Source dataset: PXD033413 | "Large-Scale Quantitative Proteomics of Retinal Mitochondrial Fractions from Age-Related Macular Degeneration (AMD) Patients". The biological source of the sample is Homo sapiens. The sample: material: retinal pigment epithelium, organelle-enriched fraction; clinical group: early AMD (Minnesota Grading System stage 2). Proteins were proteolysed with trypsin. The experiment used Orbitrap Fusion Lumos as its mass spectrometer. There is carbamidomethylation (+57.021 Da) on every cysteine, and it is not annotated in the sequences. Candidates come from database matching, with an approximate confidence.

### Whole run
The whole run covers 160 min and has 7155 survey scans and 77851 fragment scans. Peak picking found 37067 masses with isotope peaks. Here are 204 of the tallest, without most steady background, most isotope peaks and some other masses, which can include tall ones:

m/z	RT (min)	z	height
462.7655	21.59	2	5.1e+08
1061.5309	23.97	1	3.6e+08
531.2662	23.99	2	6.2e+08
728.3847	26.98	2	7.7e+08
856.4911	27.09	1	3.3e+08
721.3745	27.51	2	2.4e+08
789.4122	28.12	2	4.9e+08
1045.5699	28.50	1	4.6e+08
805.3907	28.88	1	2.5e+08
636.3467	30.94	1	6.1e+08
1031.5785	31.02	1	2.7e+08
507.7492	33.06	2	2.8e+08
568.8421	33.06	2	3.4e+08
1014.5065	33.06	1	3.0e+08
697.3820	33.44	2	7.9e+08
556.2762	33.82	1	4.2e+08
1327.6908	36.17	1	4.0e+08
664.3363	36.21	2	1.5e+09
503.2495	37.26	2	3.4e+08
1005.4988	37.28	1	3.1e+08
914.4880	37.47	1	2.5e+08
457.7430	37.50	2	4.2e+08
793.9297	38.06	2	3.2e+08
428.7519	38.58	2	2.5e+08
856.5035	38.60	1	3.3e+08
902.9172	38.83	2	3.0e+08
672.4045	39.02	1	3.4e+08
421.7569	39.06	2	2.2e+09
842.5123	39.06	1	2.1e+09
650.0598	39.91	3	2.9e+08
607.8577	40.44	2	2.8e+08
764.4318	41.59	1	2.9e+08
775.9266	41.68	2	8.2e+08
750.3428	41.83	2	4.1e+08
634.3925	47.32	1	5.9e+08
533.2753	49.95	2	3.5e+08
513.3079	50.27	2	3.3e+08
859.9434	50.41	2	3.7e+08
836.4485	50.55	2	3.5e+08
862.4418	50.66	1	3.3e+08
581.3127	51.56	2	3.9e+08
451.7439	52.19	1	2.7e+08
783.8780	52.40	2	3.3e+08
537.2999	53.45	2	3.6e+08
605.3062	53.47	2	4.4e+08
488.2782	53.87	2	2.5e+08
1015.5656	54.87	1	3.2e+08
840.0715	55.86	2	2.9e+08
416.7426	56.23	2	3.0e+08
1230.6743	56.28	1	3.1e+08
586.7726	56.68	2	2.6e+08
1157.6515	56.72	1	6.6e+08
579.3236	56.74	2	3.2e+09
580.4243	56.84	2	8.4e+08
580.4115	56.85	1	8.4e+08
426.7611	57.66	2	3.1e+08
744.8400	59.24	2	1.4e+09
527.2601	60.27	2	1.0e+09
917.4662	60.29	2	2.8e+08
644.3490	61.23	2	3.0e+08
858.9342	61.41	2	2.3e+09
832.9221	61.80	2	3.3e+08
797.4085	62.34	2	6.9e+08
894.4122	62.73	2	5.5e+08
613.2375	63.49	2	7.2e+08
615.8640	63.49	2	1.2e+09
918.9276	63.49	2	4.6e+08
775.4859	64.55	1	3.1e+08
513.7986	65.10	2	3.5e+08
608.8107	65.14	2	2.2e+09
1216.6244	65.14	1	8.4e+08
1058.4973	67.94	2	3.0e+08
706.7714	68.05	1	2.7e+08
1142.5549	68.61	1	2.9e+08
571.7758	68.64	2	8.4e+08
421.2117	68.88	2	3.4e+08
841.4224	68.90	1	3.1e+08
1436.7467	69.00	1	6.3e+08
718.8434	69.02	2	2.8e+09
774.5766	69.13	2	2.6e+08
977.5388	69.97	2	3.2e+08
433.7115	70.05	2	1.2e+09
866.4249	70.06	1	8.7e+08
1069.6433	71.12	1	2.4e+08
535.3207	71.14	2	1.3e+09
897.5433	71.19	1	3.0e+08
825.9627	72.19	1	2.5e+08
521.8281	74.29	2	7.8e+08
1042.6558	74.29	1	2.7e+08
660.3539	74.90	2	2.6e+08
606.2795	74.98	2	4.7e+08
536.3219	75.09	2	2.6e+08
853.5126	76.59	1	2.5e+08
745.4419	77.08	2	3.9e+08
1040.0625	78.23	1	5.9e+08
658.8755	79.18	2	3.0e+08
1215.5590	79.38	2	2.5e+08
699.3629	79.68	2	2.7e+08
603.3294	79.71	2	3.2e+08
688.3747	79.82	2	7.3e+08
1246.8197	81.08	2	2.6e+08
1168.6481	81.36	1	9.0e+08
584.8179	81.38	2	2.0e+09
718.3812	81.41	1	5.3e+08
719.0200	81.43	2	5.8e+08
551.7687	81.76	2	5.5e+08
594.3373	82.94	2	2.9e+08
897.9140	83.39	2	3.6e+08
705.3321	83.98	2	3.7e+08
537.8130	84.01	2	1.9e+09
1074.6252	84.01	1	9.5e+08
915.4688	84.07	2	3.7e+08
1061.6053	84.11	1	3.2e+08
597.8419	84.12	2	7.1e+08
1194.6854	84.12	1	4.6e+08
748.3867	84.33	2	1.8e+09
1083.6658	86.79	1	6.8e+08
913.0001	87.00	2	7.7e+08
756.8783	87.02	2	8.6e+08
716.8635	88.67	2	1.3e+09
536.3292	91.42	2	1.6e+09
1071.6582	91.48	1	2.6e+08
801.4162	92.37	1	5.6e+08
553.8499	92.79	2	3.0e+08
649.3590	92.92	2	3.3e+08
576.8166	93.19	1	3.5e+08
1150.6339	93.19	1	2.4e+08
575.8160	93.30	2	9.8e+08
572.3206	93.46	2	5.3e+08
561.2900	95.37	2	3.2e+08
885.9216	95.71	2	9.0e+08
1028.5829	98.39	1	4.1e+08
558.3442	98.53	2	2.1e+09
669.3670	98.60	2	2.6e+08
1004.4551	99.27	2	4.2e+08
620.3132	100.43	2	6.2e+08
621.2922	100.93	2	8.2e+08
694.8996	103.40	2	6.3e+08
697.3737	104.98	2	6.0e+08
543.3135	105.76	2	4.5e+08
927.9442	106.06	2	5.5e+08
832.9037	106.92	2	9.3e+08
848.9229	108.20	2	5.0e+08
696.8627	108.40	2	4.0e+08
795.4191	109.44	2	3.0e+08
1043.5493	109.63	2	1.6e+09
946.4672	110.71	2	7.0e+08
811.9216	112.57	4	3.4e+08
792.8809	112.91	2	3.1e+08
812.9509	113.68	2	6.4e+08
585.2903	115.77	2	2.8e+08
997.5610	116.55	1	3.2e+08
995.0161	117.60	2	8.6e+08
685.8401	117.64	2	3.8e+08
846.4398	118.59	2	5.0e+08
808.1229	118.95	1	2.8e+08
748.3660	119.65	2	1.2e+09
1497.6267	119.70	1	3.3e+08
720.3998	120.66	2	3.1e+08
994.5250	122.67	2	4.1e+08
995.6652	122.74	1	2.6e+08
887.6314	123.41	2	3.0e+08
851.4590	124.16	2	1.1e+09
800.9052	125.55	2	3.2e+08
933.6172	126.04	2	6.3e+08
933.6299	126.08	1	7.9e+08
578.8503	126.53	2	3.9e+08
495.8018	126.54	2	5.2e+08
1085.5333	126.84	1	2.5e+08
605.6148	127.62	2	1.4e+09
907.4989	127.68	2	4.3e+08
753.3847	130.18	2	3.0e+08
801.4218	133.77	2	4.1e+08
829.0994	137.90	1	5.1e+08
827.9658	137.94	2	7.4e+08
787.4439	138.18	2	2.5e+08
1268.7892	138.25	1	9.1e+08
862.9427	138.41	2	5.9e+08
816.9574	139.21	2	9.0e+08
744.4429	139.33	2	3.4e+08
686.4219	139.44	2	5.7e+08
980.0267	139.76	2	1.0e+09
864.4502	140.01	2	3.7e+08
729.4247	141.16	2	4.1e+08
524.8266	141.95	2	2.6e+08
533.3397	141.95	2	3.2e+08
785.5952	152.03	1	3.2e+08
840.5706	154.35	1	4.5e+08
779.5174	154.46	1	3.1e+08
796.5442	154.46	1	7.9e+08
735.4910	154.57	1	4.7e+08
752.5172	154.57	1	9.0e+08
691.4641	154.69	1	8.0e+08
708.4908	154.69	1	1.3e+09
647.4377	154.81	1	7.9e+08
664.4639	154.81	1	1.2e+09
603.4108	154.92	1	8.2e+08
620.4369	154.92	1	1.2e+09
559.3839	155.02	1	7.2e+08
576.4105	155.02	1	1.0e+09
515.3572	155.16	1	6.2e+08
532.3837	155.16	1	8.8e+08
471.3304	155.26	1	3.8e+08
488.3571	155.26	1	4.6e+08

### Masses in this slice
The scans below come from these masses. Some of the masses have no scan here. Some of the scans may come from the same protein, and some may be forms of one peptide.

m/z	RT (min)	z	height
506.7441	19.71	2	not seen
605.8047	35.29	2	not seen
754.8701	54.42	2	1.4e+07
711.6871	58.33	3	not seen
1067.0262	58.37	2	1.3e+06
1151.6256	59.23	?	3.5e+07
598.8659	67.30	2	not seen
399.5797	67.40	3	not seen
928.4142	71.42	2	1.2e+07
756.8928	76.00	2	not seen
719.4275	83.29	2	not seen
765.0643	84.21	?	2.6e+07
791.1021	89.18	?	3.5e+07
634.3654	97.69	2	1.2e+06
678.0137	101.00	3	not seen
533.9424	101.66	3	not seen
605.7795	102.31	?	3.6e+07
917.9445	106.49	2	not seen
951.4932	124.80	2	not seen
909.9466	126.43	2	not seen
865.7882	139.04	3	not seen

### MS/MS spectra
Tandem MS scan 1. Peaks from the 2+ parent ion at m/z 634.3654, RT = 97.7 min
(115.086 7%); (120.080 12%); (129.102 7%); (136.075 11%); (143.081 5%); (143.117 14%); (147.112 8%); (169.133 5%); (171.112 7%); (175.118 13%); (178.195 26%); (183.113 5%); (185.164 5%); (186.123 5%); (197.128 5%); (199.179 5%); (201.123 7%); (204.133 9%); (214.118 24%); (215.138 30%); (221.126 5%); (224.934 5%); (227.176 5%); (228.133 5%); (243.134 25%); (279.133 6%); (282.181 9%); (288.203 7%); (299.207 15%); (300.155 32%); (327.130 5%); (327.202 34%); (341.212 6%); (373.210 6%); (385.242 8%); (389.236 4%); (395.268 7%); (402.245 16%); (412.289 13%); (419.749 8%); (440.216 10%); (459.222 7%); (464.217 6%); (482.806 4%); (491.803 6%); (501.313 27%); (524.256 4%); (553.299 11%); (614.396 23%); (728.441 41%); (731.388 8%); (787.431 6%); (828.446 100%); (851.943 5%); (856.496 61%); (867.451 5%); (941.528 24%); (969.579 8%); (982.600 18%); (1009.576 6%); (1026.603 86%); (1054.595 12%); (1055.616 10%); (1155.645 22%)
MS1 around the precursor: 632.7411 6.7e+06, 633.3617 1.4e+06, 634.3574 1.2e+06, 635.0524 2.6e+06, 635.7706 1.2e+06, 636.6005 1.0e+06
Possible sequences:
* GGVLLPNDLLEK | firm
From: A-kinase anchor protein 6 (AKAP6, Q13023)
Fragment annotation:
y7	828.446
b4	327.202
b3	214.118
y8	941.528
a4	299.207
y9	1054.595
internal PNDLL	553.299
y6	731.388
y1	147.112
y1-H2O	129.102
internal PND	327.130
a3	186.123
y3	389.236
Another precursor seems to contribute: IEGLQNLVNLR (2+), giving y1 175.118, b2 243.134, y2 288.203, b3 300.155, y3 402.245, y4 501.313, y5 614.396, y6 728.441, y7 856.496, y8 969.579, y9 1026.603, y10 1155.645

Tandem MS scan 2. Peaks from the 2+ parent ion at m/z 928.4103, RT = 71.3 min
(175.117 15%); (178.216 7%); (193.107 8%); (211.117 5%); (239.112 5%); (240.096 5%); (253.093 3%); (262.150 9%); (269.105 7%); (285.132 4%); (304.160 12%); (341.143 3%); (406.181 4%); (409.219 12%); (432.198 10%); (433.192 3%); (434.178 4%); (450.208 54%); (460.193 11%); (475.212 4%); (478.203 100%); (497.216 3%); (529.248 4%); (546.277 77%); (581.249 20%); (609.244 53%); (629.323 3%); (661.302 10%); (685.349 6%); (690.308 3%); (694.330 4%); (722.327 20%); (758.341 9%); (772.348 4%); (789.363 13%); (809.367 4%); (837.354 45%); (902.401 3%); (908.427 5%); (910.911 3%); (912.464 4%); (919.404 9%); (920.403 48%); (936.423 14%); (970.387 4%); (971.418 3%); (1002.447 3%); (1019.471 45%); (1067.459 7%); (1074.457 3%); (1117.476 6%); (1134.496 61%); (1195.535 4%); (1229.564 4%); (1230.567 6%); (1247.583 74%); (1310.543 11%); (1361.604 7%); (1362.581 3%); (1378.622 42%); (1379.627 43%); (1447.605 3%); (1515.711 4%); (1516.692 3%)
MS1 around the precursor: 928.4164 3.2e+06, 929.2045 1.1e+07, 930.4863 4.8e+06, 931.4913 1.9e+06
Possible sequences:
* [-17.0265]-QQTHMLDVMQDHFSR | firm
From: Clusterin (CLU, P10909)
Fragment annotation:
b4	478.203
y4	546.277
y10	1247.583
y9	1134.496
a4	450.208
b5	609.244
y7	920.403
b7	837.354
y8	1019.471
y11 isotope	1379.627
y11	1378.622
a5	581.249
b6	722.327
y1	175.117
b8	936.423
y6	789.363
y3	409.219
b11	1310.543
b4-H2O	460.193
y5	661.302
parent-H2O++	919.404
y2	262.150
y12++	758.341
internal HM	269.105
y11-NH3	1361.604
b9	1067.459
y10-NH3	1230.567
y9-NH3	1117.476
internal TH-CO	211.117
internal TH	239.112
b2	240.096
a8	908.427
a6	694.330
y10-H2O	1229.564
y4-NH3	529.248
internal HF	285.132
y8-NH3	1002.447
b3	341.143
b12	1447.605
internal HMLD	497.216
internal DH	253.093
y7-H2O	902.401

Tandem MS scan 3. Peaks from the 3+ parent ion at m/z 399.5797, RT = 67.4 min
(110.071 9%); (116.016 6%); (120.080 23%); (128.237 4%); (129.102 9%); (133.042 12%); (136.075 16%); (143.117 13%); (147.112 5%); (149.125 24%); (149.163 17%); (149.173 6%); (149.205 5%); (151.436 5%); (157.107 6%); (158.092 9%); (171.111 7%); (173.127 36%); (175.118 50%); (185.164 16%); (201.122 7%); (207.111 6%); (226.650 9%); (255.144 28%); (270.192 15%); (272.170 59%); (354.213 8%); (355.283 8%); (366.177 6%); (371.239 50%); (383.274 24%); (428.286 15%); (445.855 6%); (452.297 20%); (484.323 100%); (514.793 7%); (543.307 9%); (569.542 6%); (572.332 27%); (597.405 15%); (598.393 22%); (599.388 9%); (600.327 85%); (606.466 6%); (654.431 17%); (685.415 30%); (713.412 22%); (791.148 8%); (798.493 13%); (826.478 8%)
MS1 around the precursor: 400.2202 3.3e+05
Possible sequences:
* RLLCGLLVPR | firm
From: Membrane frizzled-related protein (MFRP, Q9BY79)
Fragment annotation:
y4	484.323
b5	600.327
y2	272.170
y1	175.118
y3	371.239
a6	685.415
y2-NH3	255.144
a5	572.332
b3	383.274
b6	713.412
y6	654.431
y5	597.405
b2	270.192
internal GL-CO	143.117
immonium C(cam)	133.042
y1-NH3	158.092
b4	543.307
a3	355.283
y3-NH3	354.213
internal GL	171.111
y1-H2O	157.107

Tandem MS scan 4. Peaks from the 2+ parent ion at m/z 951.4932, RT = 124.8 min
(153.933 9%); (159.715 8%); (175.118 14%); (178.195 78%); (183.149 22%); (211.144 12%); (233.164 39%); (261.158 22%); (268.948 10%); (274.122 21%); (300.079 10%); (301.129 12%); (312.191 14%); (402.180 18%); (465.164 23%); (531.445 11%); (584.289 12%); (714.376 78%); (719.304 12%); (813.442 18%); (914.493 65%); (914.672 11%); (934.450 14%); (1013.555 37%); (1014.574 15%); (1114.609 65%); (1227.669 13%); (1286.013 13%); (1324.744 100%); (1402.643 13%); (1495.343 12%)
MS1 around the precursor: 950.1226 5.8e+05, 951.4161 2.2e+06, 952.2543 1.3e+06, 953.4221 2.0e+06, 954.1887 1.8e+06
Possible sequences:
* LFDSDPITVTVPVEVS[+27.9949]R | good
From: Clusterin (CLU, P10909)
Fragment annotation:
y12	1324.744
y6	714.376
y10	1114.609
y8	914.493
a2	233.164
y9	1013.555
b2	261.158
internal PI-CO	183.149
y7	813.442
internal PIT	312.191
y1	175.118
internal PI	211.144

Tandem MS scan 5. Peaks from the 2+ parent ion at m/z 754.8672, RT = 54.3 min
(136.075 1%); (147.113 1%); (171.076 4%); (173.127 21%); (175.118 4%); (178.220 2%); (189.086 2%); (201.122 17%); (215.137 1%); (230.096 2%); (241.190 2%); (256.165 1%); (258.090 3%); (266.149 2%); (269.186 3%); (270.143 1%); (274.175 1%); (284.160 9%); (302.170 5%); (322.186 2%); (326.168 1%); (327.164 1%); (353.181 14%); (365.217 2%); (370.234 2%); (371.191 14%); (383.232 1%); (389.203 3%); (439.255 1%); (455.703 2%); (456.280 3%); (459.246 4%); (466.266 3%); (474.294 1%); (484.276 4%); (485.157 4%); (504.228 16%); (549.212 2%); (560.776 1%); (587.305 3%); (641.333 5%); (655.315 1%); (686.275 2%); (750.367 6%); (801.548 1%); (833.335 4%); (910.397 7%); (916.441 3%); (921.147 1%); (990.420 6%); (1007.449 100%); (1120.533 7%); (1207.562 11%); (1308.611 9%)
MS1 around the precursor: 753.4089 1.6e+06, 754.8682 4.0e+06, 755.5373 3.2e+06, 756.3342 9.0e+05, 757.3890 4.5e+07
Possible sequences:
* SLTSLPCYQHFR | firm
From: Membrane frizzled-related protein (MFRP, Q9BY79)
Fragment annotation:
y7	1007.449
a2	173.127
b2	201.122
y7++	504.228
b4-H2O	371.191
y9	1207.562
y10	1308.611
b3-H2O	284.160
y8	1120.533
y6	910.397
y7-NH3	990.420
y5	750.367
b3	302.170
y3	459.246
internal TS-H2O	171.076
b5-H2O	484.276
y1	175.118
internal PCYQHF	833.335
internal PC	258.090
b4	389.203
y4	587.305
y6++	455.703
internal PCYQH	686.275
y2	322.186
internal PCYQ	549.212
internal PC-CO	230.096
internal TS	189.086
y8++	560.776
a3	274.175
internal LT	215.137
immonium Y	136.075

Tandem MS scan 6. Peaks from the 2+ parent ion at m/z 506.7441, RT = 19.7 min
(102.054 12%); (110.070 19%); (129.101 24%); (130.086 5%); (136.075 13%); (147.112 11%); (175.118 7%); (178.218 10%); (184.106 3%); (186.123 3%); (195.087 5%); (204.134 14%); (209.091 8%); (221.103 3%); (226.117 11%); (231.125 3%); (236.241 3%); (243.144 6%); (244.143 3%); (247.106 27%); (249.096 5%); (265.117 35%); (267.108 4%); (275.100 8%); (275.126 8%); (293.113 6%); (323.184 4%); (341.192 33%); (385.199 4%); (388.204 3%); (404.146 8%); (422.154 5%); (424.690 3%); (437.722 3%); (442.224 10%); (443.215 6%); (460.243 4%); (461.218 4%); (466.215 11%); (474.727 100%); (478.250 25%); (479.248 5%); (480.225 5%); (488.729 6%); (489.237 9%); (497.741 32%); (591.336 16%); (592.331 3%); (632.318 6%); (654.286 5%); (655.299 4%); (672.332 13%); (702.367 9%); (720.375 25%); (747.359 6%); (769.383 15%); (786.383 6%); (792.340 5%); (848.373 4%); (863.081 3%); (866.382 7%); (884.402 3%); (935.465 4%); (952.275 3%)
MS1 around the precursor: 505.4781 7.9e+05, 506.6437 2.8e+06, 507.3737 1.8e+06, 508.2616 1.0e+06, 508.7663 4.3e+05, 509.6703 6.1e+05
Possible sequences:
* EYEIHHGK | firm
From: DnaJ homolog subfamily C member 10 (DNAJC10, Q8IXB1)
Fragment annotation:
a2	265.117
y3	341.192
parent-H2O++	497.741
y6	720.375
y4	478.250
y1-H2O	129.101
immonium H	110.070
y5	591.336
y2	204.134
immonium Y	136.075
a1	102.054
y1	147.112
y7++	442.224
y6-H2O	702.367
b2-H2O	275.100
internal HH	275.126
b3-H2O	404.146
b7	866.382
b2	293.113
b5-H2O	654.286
y1-NH3	130.086
b3	422.154
internal HG	195.087
y3-H2O	323.184
y4-H2O	460.243
b7-H2O	848.373
y4-NH3	461.218
b7-H2O++	424.690
y2-H2O	186.123

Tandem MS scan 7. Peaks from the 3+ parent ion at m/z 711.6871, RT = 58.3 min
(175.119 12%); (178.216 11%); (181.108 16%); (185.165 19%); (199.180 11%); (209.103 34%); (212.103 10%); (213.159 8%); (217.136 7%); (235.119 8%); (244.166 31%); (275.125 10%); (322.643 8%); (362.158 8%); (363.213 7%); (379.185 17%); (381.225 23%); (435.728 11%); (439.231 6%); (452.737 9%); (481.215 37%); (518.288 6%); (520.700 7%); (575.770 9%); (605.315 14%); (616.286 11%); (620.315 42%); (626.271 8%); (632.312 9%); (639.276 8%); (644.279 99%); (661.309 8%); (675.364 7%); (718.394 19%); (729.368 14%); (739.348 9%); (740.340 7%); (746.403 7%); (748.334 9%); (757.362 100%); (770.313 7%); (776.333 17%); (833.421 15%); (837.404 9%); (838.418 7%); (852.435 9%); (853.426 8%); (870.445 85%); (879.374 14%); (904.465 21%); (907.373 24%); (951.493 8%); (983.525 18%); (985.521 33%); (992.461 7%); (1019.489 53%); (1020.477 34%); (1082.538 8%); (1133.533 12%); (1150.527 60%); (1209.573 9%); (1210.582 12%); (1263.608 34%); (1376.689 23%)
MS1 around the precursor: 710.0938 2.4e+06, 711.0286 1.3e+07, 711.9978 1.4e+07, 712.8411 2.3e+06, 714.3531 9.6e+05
Possible sequences:
* HATGNYIIIMDADLSHHPK | firm
From: Dolichol-phosphate mannosyltransferase subunit 1 (DPM1, O60762)
Fragment annotation:
b7	757.362
b6	644.279
b8	870.445
y10	1150.527
y9	1019.489
b5	481.215
b2	209.103
y11	1263.608
y2	244.166
y12	1376.689
y3	381.225
y8	904.465
y6	718.394
b9	983.525
b7++	379.185
a2	181.108
y7	833.421
y5	605.315
a7	729.368
a6	616.286
b8++	435.728
internal HH	275.125
y8++	452.737
b8-H2O	852.435
y10++	575.770
b7-H2O	739.348
y11++	632.312
internal SHH	362.158
b8-NH3	853.426
b6++	322.643
b6-H2O	626.271
internal HP	235.119
b7-NH3	740.340
y3-H2O	363.213
y4	518.288

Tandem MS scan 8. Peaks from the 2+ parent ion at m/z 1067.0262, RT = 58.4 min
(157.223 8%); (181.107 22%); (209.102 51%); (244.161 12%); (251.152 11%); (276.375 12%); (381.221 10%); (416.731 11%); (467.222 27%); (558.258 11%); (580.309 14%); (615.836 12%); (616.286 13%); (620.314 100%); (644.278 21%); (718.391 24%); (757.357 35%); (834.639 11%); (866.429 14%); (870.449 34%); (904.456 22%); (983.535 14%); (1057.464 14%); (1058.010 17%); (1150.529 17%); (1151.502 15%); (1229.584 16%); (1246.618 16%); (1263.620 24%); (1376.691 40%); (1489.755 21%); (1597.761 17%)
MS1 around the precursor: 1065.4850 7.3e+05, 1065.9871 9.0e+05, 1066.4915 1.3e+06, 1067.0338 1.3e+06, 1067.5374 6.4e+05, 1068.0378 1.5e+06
The same neutral mass as scan 7, at another charge and at about the same time. Shared peaks include scan 7's b9, y2, y3, y6, y8, y10, y11 and y12.
Possible sequences:
* HATGNYIIIMDADLSHHPK | firm
From: Dolichol-phosphate mannosyltransferase subunit 1 (DPM1, O60762)
Fragment annotation:
b2	209.102
y12	1376.691
b7	757.357
b8	870.449
y11	1263.620
y6	718.391
y8	904.456
a2	181.107
b6	644.278
y13	1489.755
parent-H2O++	1058.010
b15-H2O	1597.761
y10	1150.529
b11	1229.584
b9	983.535
y2	244.161
y3	381.221

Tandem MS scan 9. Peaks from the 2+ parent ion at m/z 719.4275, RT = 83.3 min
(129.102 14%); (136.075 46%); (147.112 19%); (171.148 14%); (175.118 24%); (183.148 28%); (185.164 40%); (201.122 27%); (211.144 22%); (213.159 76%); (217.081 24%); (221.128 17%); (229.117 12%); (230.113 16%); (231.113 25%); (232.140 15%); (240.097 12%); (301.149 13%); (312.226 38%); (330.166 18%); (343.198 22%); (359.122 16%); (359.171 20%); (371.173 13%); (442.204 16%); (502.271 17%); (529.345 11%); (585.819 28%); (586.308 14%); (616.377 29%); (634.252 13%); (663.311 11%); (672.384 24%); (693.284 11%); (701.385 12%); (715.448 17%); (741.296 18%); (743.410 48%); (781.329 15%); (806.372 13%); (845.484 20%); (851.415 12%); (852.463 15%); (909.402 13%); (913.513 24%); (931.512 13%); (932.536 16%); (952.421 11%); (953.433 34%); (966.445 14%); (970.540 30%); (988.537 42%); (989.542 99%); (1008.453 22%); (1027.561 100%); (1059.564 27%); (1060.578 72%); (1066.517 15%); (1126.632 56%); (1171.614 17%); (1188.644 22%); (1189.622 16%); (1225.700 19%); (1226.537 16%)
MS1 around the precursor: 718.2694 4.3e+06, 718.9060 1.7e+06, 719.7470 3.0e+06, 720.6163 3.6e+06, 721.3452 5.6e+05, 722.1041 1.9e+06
Possible sequences:
* VLVVGGGIAGLGAAQR | firm
From: Peroxisomal N(1)-acetyl-spermine/spermidine oxidase (PAOX, Q6QHF9)
Fragment annotation:
y12	1027.561
b2	213.159
y13	1126.632
y8	743.410
a2	185.164
b3	312.226
y11	970.540
y10	913.513
y1	175.118
y7	672.384
y14	1225.700
y5	502.271

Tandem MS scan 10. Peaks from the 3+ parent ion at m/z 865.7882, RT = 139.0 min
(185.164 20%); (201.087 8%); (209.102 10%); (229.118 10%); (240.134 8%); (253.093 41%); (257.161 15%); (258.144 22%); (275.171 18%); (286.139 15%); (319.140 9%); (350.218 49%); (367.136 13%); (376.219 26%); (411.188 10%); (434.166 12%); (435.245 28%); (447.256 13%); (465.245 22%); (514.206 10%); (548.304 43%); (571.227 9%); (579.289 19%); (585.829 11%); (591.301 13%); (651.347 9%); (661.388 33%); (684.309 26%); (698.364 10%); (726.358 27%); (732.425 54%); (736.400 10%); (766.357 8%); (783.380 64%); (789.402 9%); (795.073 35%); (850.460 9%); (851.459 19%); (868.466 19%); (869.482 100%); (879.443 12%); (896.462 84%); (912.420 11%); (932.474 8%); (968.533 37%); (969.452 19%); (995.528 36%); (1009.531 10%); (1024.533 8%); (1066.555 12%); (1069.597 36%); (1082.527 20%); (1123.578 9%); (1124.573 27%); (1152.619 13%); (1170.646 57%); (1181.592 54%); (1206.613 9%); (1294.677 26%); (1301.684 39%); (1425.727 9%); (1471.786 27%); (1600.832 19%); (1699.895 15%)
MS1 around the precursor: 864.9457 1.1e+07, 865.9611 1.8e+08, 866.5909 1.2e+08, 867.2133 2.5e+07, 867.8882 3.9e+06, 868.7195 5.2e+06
Possible sequences:
* VIHDNFGIVEGLMTTVHAITATQK | firm
From: Glyceraldehyde-3-phosphate dehydrogenase (GAPDH, P04406)
Fragment annotation:
y8	869.482
b8	896.462
b7	783.380
y11	1170.646
b11	1181.592
y7	732.425
b3	350.218
y5	548.304
internal HD	253.093
y12	1301.684
y10	1069.597
b9	995.528
y22+++	795.073
y6	661.388
y8++	435.245
b6	726.358
y14	1471.786
b10	1124.573
b12	1294.677
y3	376.219
b4	465.245
y2-NH3	258.144
a2	185.164
b5	579.289
a8	868.466
y15	1600.832
y2	275.171
internal VEG	286.139
y16	1699.895
y2-H2O	257.161
b11++	591.301
y4	447.256
internal HDN	367.136
b8-NH3	879.443
internal DNFG	434.166
y11++	585.829
a6	698.364
internal VE	229.118
internal HA	209.102
y14++	736.400
internal HDNF	514.206
y16++	850.460
y12++	651.347
internal NFG	319.140
b13	1425.727
y21++	1123.578
b7-NH3	766.357
b17++	932.474
b19++	1024.533

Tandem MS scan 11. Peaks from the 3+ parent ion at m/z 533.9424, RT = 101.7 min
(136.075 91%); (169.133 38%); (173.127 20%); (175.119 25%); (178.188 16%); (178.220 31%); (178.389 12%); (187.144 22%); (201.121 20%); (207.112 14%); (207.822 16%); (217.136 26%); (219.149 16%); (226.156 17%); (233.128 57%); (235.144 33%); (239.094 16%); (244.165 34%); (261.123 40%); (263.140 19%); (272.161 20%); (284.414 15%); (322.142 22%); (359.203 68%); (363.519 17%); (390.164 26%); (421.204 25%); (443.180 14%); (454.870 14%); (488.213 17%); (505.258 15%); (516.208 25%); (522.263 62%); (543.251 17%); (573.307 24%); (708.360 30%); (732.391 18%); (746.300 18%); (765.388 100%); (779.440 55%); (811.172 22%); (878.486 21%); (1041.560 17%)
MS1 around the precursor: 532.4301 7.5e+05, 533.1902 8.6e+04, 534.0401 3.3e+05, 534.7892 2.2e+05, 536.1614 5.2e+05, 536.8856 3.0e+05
Possible sequences:
* LMSINYLGSVYPSR | good
From: 3-ketodihydrosphingosine reductase (KDSR, Q06136)
Fragment annotation:
y7	765.388
immonium Y	136.075
y3	359.203
y4	522.263
y6	708.360
a2	217.136
y1	175.119
internal YLGS	421.204
y8	878.486

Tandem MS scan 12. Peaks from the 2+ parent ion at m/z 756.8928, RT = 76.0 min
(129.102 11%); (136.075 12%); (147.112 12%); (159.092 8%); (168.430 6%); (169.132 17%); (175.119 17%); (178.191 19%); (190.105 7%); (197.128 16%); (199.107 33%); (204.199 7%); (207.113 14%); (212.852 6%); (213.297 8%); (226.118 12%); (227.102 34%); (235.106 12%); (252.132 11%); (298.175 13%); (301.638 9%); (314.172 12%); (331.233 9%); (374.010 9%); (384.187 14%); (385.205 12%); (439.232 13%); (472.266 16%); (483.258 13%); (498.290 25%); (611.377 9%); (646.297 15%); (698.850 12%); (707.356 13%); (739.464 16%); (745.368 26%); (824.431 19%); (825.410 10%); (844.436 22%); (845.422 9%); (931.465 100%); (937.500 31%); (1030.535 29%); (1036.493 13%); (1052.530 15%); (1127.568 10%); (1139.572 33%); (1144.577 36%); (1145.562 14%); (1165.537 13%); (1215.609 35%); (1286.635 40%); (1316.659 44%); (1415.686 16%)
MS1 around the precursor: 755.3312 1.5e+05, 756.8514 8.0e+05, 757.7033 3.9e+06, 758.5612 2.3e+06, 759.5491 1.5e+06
Possible sequences:
* VPTANVSVVD[-18.0106]LTCR | tentative
* VPTANVSVVDLT[-18.0106]CR | speculative
Too few site-determining ions to place the modification firmly.
From: Glyceraldehyde-3-phosphate dehydrogenase (GAPDH, P04406)
Fragment annotation for the leading candidate:
y8	931.465
y12	1316.659
y10	1144.577
y11	1215.609
internal PT	199.107
y9	1030.535
y6	745.368
y7	844.436
y1	175.119
a2	169.132
b2	197.128
y5	646.297
internal PTAN	384.187
y13++	707.356
b5	483.258
b3	298.175
y13-NH3++	698.850

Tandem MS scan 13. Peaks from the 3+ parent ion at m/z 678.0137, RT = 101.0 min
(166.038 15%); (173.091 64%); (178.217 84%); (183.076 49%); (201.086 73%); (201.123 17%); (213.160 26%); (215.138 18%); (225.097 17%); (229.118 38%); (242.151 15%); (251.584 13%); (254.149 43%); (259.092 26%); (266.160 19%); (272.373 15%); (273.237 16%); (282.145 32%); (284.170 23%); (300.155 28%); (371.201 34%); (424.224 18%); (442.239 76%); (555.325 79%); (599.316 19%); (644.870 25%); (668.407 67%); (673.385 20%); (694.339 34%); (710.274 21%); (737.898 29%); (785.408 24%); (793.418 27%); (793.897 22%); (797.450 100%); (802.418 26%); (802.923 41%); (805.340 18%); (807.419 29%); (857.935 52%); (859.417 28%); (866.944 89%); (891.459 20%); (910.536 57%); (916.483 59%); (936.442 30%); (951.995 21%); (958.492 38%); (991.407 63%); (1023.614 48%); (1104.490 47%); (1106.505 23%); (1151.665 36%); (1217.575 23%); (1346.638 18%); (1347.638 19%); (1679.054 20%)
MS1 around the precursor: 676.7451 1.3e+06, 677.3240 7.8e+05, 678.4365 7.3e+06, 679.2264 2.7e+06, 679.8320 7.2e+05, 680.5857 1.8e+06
Possible sequences:
* EAVEEEGHQLLELIASHK | firm
From: A-kinase anchor protein 6 (AKAP6, Q13023)
Fragment annotation:
y7	797.450
y15++	866.944
y5	555.325
y4	442.239
b2	201.086
y6	668.407
a2	173.091
b9-H2O	991.407
y16++	916.483
y8	910.536
y15-H2O++	857.935
b2-H2O	183.076
y9	1023.614
b10-H2O	1104.490
y14++ isotope	802.923
internal VE	229.118
y10	1151.665
y3	371.201
b3-H2O	282.145
y13++	737.898
b3	300.155
y14-H2O++	793.418
internal EE	259.092
y14++	802.418
y11++	644.870
y2	284.170
b11-H2O	1217.575
y14-NH3++	793.897
y17++	951.995
y12++	673.385
y2-H2O	266.160
b12-H2O isotope	1347.638
b12-H2O	1346.638
y4-H2O	424.224
internal VE-CO	201.123
internal SH	225.097
internal QL	242.151

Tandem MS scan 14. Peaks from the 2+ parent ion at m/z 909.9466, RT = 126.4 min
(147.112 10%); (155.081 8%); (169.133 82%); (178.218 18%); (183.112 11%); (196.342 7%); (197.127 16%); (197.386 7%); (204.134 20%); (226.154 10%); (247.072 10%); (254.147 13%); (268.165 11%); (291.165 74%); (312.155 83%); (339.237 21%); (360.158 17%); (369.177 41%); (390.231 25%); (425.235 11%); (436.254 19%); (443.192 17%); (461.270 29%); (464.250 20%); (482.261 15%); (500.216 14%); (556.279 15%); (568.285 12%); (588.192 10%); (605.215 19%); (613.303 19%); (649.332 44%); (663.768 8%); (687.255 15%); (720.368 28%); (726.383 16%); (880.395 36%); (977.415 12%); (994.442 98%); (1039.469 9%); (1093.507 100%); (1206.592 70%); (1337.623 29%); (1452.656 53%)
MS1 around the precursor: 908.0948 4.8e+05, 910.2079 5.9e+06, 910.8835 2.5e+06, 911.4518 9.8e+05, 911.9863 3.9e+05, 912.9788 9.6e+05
Possible sequences:
* LGPVDMLVNCAGMAVSGK | firm
From: 3-ketodihydrosphingosine reductase (KDSR, Q06136)
Fragment annotation:
y11	1093.507
y10	994.442
internal PVD	312.155
internal PV-CO	169.133
y3	291.165
y12	1206.592
y14	1452.656
y7	649.332
internal GPVD	369.177
y9	880.395
y5	461.270
y13	1337.623
y8	720.368
y4	390.231
y2	204.134
b5-H2O	464.250
b6	613.303
internal PVDM	443.192
internal DML	360.158
b7	726.383
internal PV	197.127
internal PVDML	556.279
b5	482.261
internal GPV	254.147
y10-NH3	977.415
b3	268.165
y1	147.112
internal DM	247.072
internal GP	155.081

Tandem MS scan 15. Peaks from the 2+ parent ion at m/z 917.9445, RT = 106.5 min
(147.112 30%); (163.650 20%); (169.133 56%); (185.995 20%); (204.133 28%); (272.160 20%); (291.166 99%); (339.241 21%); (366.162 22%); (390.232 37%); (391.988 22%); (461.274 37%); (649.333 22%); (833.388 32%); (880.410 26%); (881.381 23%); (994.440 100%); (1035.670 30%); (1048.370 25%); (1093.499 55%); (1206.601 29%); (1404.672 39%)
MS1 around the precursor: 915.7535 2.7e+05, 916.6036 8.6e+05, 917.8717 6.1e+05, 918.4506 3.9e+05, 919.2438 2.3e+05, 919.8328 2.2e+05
Against scan 14, the neutral mass is about 16.00 Da heavier. The peaks in common include that scan's y3, y4, y5, y7, y9, y10, y11 and y12.
Possible sequences:
* LGPVDM[+15.9949]LVNCAGMAVSGK | firm
From: 3-ketodihydrosphingosine reductase (KDSR, Q06136)
Fragment annotation:
y10	994.440
y3	291.166
y11	1093.499
y5	461.274
y4	390.232
y1	147.112
y12	1206.601
y2	204.133
y9	880.410
y7	649.333

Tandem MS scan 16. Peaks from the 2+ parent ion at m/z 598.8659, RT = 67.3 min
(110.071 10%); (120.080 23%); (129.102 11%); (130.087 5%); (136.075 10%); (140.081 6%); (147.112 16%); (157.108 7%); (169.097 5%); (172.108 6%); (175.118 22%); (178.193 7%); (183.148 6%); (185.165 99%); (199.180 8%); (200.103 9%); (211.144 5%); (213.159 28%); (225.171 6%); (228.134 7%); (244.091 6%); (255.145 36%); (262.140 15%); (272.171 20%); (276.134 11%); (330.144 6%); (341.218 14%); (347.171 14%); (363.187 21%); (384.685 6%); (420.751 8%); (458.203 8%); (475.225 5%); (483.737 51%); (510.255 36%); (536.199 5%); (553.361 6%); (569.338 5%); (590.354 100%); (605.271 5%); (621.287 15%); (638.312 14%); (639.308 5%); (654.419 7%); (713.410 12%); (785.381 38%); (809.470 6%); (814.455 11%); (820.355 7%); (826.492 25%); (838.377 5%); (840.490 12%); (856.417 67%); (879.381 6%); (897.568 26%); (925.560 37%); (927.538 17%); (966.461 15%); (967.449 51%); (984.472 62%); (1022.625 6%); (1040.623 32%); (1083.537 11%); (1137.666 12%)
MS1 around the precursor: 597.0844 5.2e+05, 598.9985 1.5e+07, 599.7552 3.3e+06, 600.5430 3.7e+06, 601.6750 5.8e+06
Same neutral mass as scan 3, at another charge and at about the same time. Recurring here: that scan's b6, y1, y2 and y6.
Possible sequences:
* RLLCGLLVPR | firm
From: Membrane frizzled-related protein (MFRP, Q9BY79)
Fragment annotation:
parent-NH3++	590.354
b8	925.560
y2-NH3	255.145
y9	1040.623
a8	897.568
b7	826.492
y1	175.118
y2	272.171
y8	927.538
b6	713.410
y7	814.455
y1-H2O	157.108
y6	654.419
b7-NH3	809.470
b9	1022.625
Another precursor seems to contribute: LVQAFQFTDK (2+), giving y1 147.112, b2 213.159, y2 262.140, b3 341.218, y3 363.187, y4 510.255, y5 638.312, y6 785.381, y7 856.417, y8 984.472, y9 1083.537

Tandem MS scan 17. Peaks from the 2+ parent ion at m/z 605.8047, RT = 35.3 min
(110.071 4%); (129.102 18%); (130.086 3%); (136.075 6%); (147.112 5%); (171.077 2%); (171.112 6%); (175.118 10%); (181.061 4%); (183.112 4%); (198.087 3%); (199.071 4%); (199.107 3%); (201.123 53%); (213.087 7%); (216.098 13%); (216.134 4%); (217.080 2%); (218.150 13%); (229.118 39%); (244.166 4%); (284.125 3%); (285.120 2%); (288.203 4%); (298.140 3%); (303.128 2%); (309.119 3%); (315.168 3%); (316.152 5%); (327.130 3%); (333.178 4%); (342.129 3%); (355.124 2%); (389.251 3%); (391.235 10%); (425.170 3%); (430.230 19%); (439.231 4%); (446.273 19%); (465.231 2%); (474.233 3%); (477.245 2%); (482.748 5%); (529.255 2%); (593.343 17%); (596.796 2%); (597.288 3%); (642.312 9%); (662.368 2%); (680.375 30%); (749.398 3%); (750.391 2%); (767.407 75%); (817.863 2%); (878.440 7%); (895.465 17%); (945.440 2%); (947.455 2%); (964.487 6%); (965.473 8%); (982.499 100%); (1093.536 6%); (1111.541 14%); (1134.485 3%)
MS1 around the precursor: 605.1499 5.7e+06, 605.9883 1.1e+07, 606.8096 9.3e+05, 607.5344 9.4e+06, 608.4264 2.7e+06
Possible sequences:
* VESQSSFGTLR | firm
From: Gasdermin-E (GSDME, O60443)
Fragment annotation:
y9	982.499
y7	767.407
a2	201.123
b2	229.118
y6	680.375
y4	446.273
y5	593.343
y8	895.465
y10	1111.541
internal SQ	216.098
y1	175.118
y9-NH3	965.473
y8-NH3	878.440
y10-H2O	1093.536
y9-H2O	964.487
b3	316.152
y9-H2O++	482.748
y2	288.203
y8-H2O++	439.231
y7-H2O	749.398
b3-H2O	298.140
y3	389.251
internal SQ-H2O	198.087
internal SQS	303.128
y6-H2O	662.368
internal SQS-H2O	285.120

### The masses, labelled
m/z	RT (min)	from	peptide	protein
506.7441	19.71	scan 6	EYEIHHGK	DNAJC10
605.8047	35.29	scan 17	VESQSSFGTLR	GSDME
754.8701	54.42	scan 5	SLTSLPCYQHFR	MFRP
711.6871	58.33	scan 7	HATGNYIIIMDADLSHHPK	DPM1
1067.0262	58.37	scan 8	HATGNYIIIMDADLSHHPK	DPM1
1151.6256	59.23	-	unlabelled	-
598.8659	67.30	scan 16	RLLCGLLVPR	MFRP
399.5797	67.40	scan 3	RLLCGLLVPR	MFRP
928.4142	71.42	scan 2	[-17.0265]-QQTHMLDVMQDHFSR	CLU
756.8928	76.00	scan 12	VPTANVSVVD[-18.0106]LTCR (site uncertain)	GAPDH
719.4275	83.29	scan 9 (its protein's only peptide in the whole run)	VLVVGGGIAGLGAAQR	PAOX (rests on one peptide)
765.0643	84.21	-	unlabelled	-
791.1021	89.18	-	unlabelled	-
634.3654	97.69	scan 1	GGVLLPNDLLEK	AKAP6
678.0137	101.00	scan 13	EAVEEEGHQLLELIASHK	AKAP6
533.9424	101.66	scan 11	LMSINYLGSVYPSR	KDSR
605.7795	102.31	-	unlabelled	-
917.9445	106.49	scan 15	LGPVDM[+15.9949]LVNCAGMAVSGK	KDSR
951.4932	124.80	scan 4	LFDSDPITVTVPVEVS[+27.9949]R	CLU
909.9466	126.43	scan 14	LGPVDMLVNCAGMAVSGK	KDSR
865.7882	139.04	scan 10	VIHDNFGIVEGLMTTVHAITATQK	GAPDH

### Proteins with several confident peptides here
- Scans 1 and 13: 2 peptides of A-kinase anchor protein 6 (AKAP6, Q13023). These scans cover residues 837-854 and 1026-1037 of its 2319 residues.
- Scans 2 and 4: 2 peptides of Clusterin (CLU, P10909). These scans cover residues 168-182 and 409-425 of its 449 residues.
- Scans 3, 5 and 16: 2 peptides of Membrane frizzled-related protein (MFRP, Q9BY79). These scans cover residues 506-527 of its 579 residues.
- Scans 10 and 12: 2 peptides of Glyceraldehyde-3-phosphate dehydrogenase (GAPDH, P04406). These scans cover residues 163-186 and 235-248 of its 335 residues.
- Scans 11, 14 and 15: 2 peptides of 3-ketodihydrosphingosine reductase (KDSR, Q06136). These scans cover residues 112-129 and 141-154 of its 332 residues.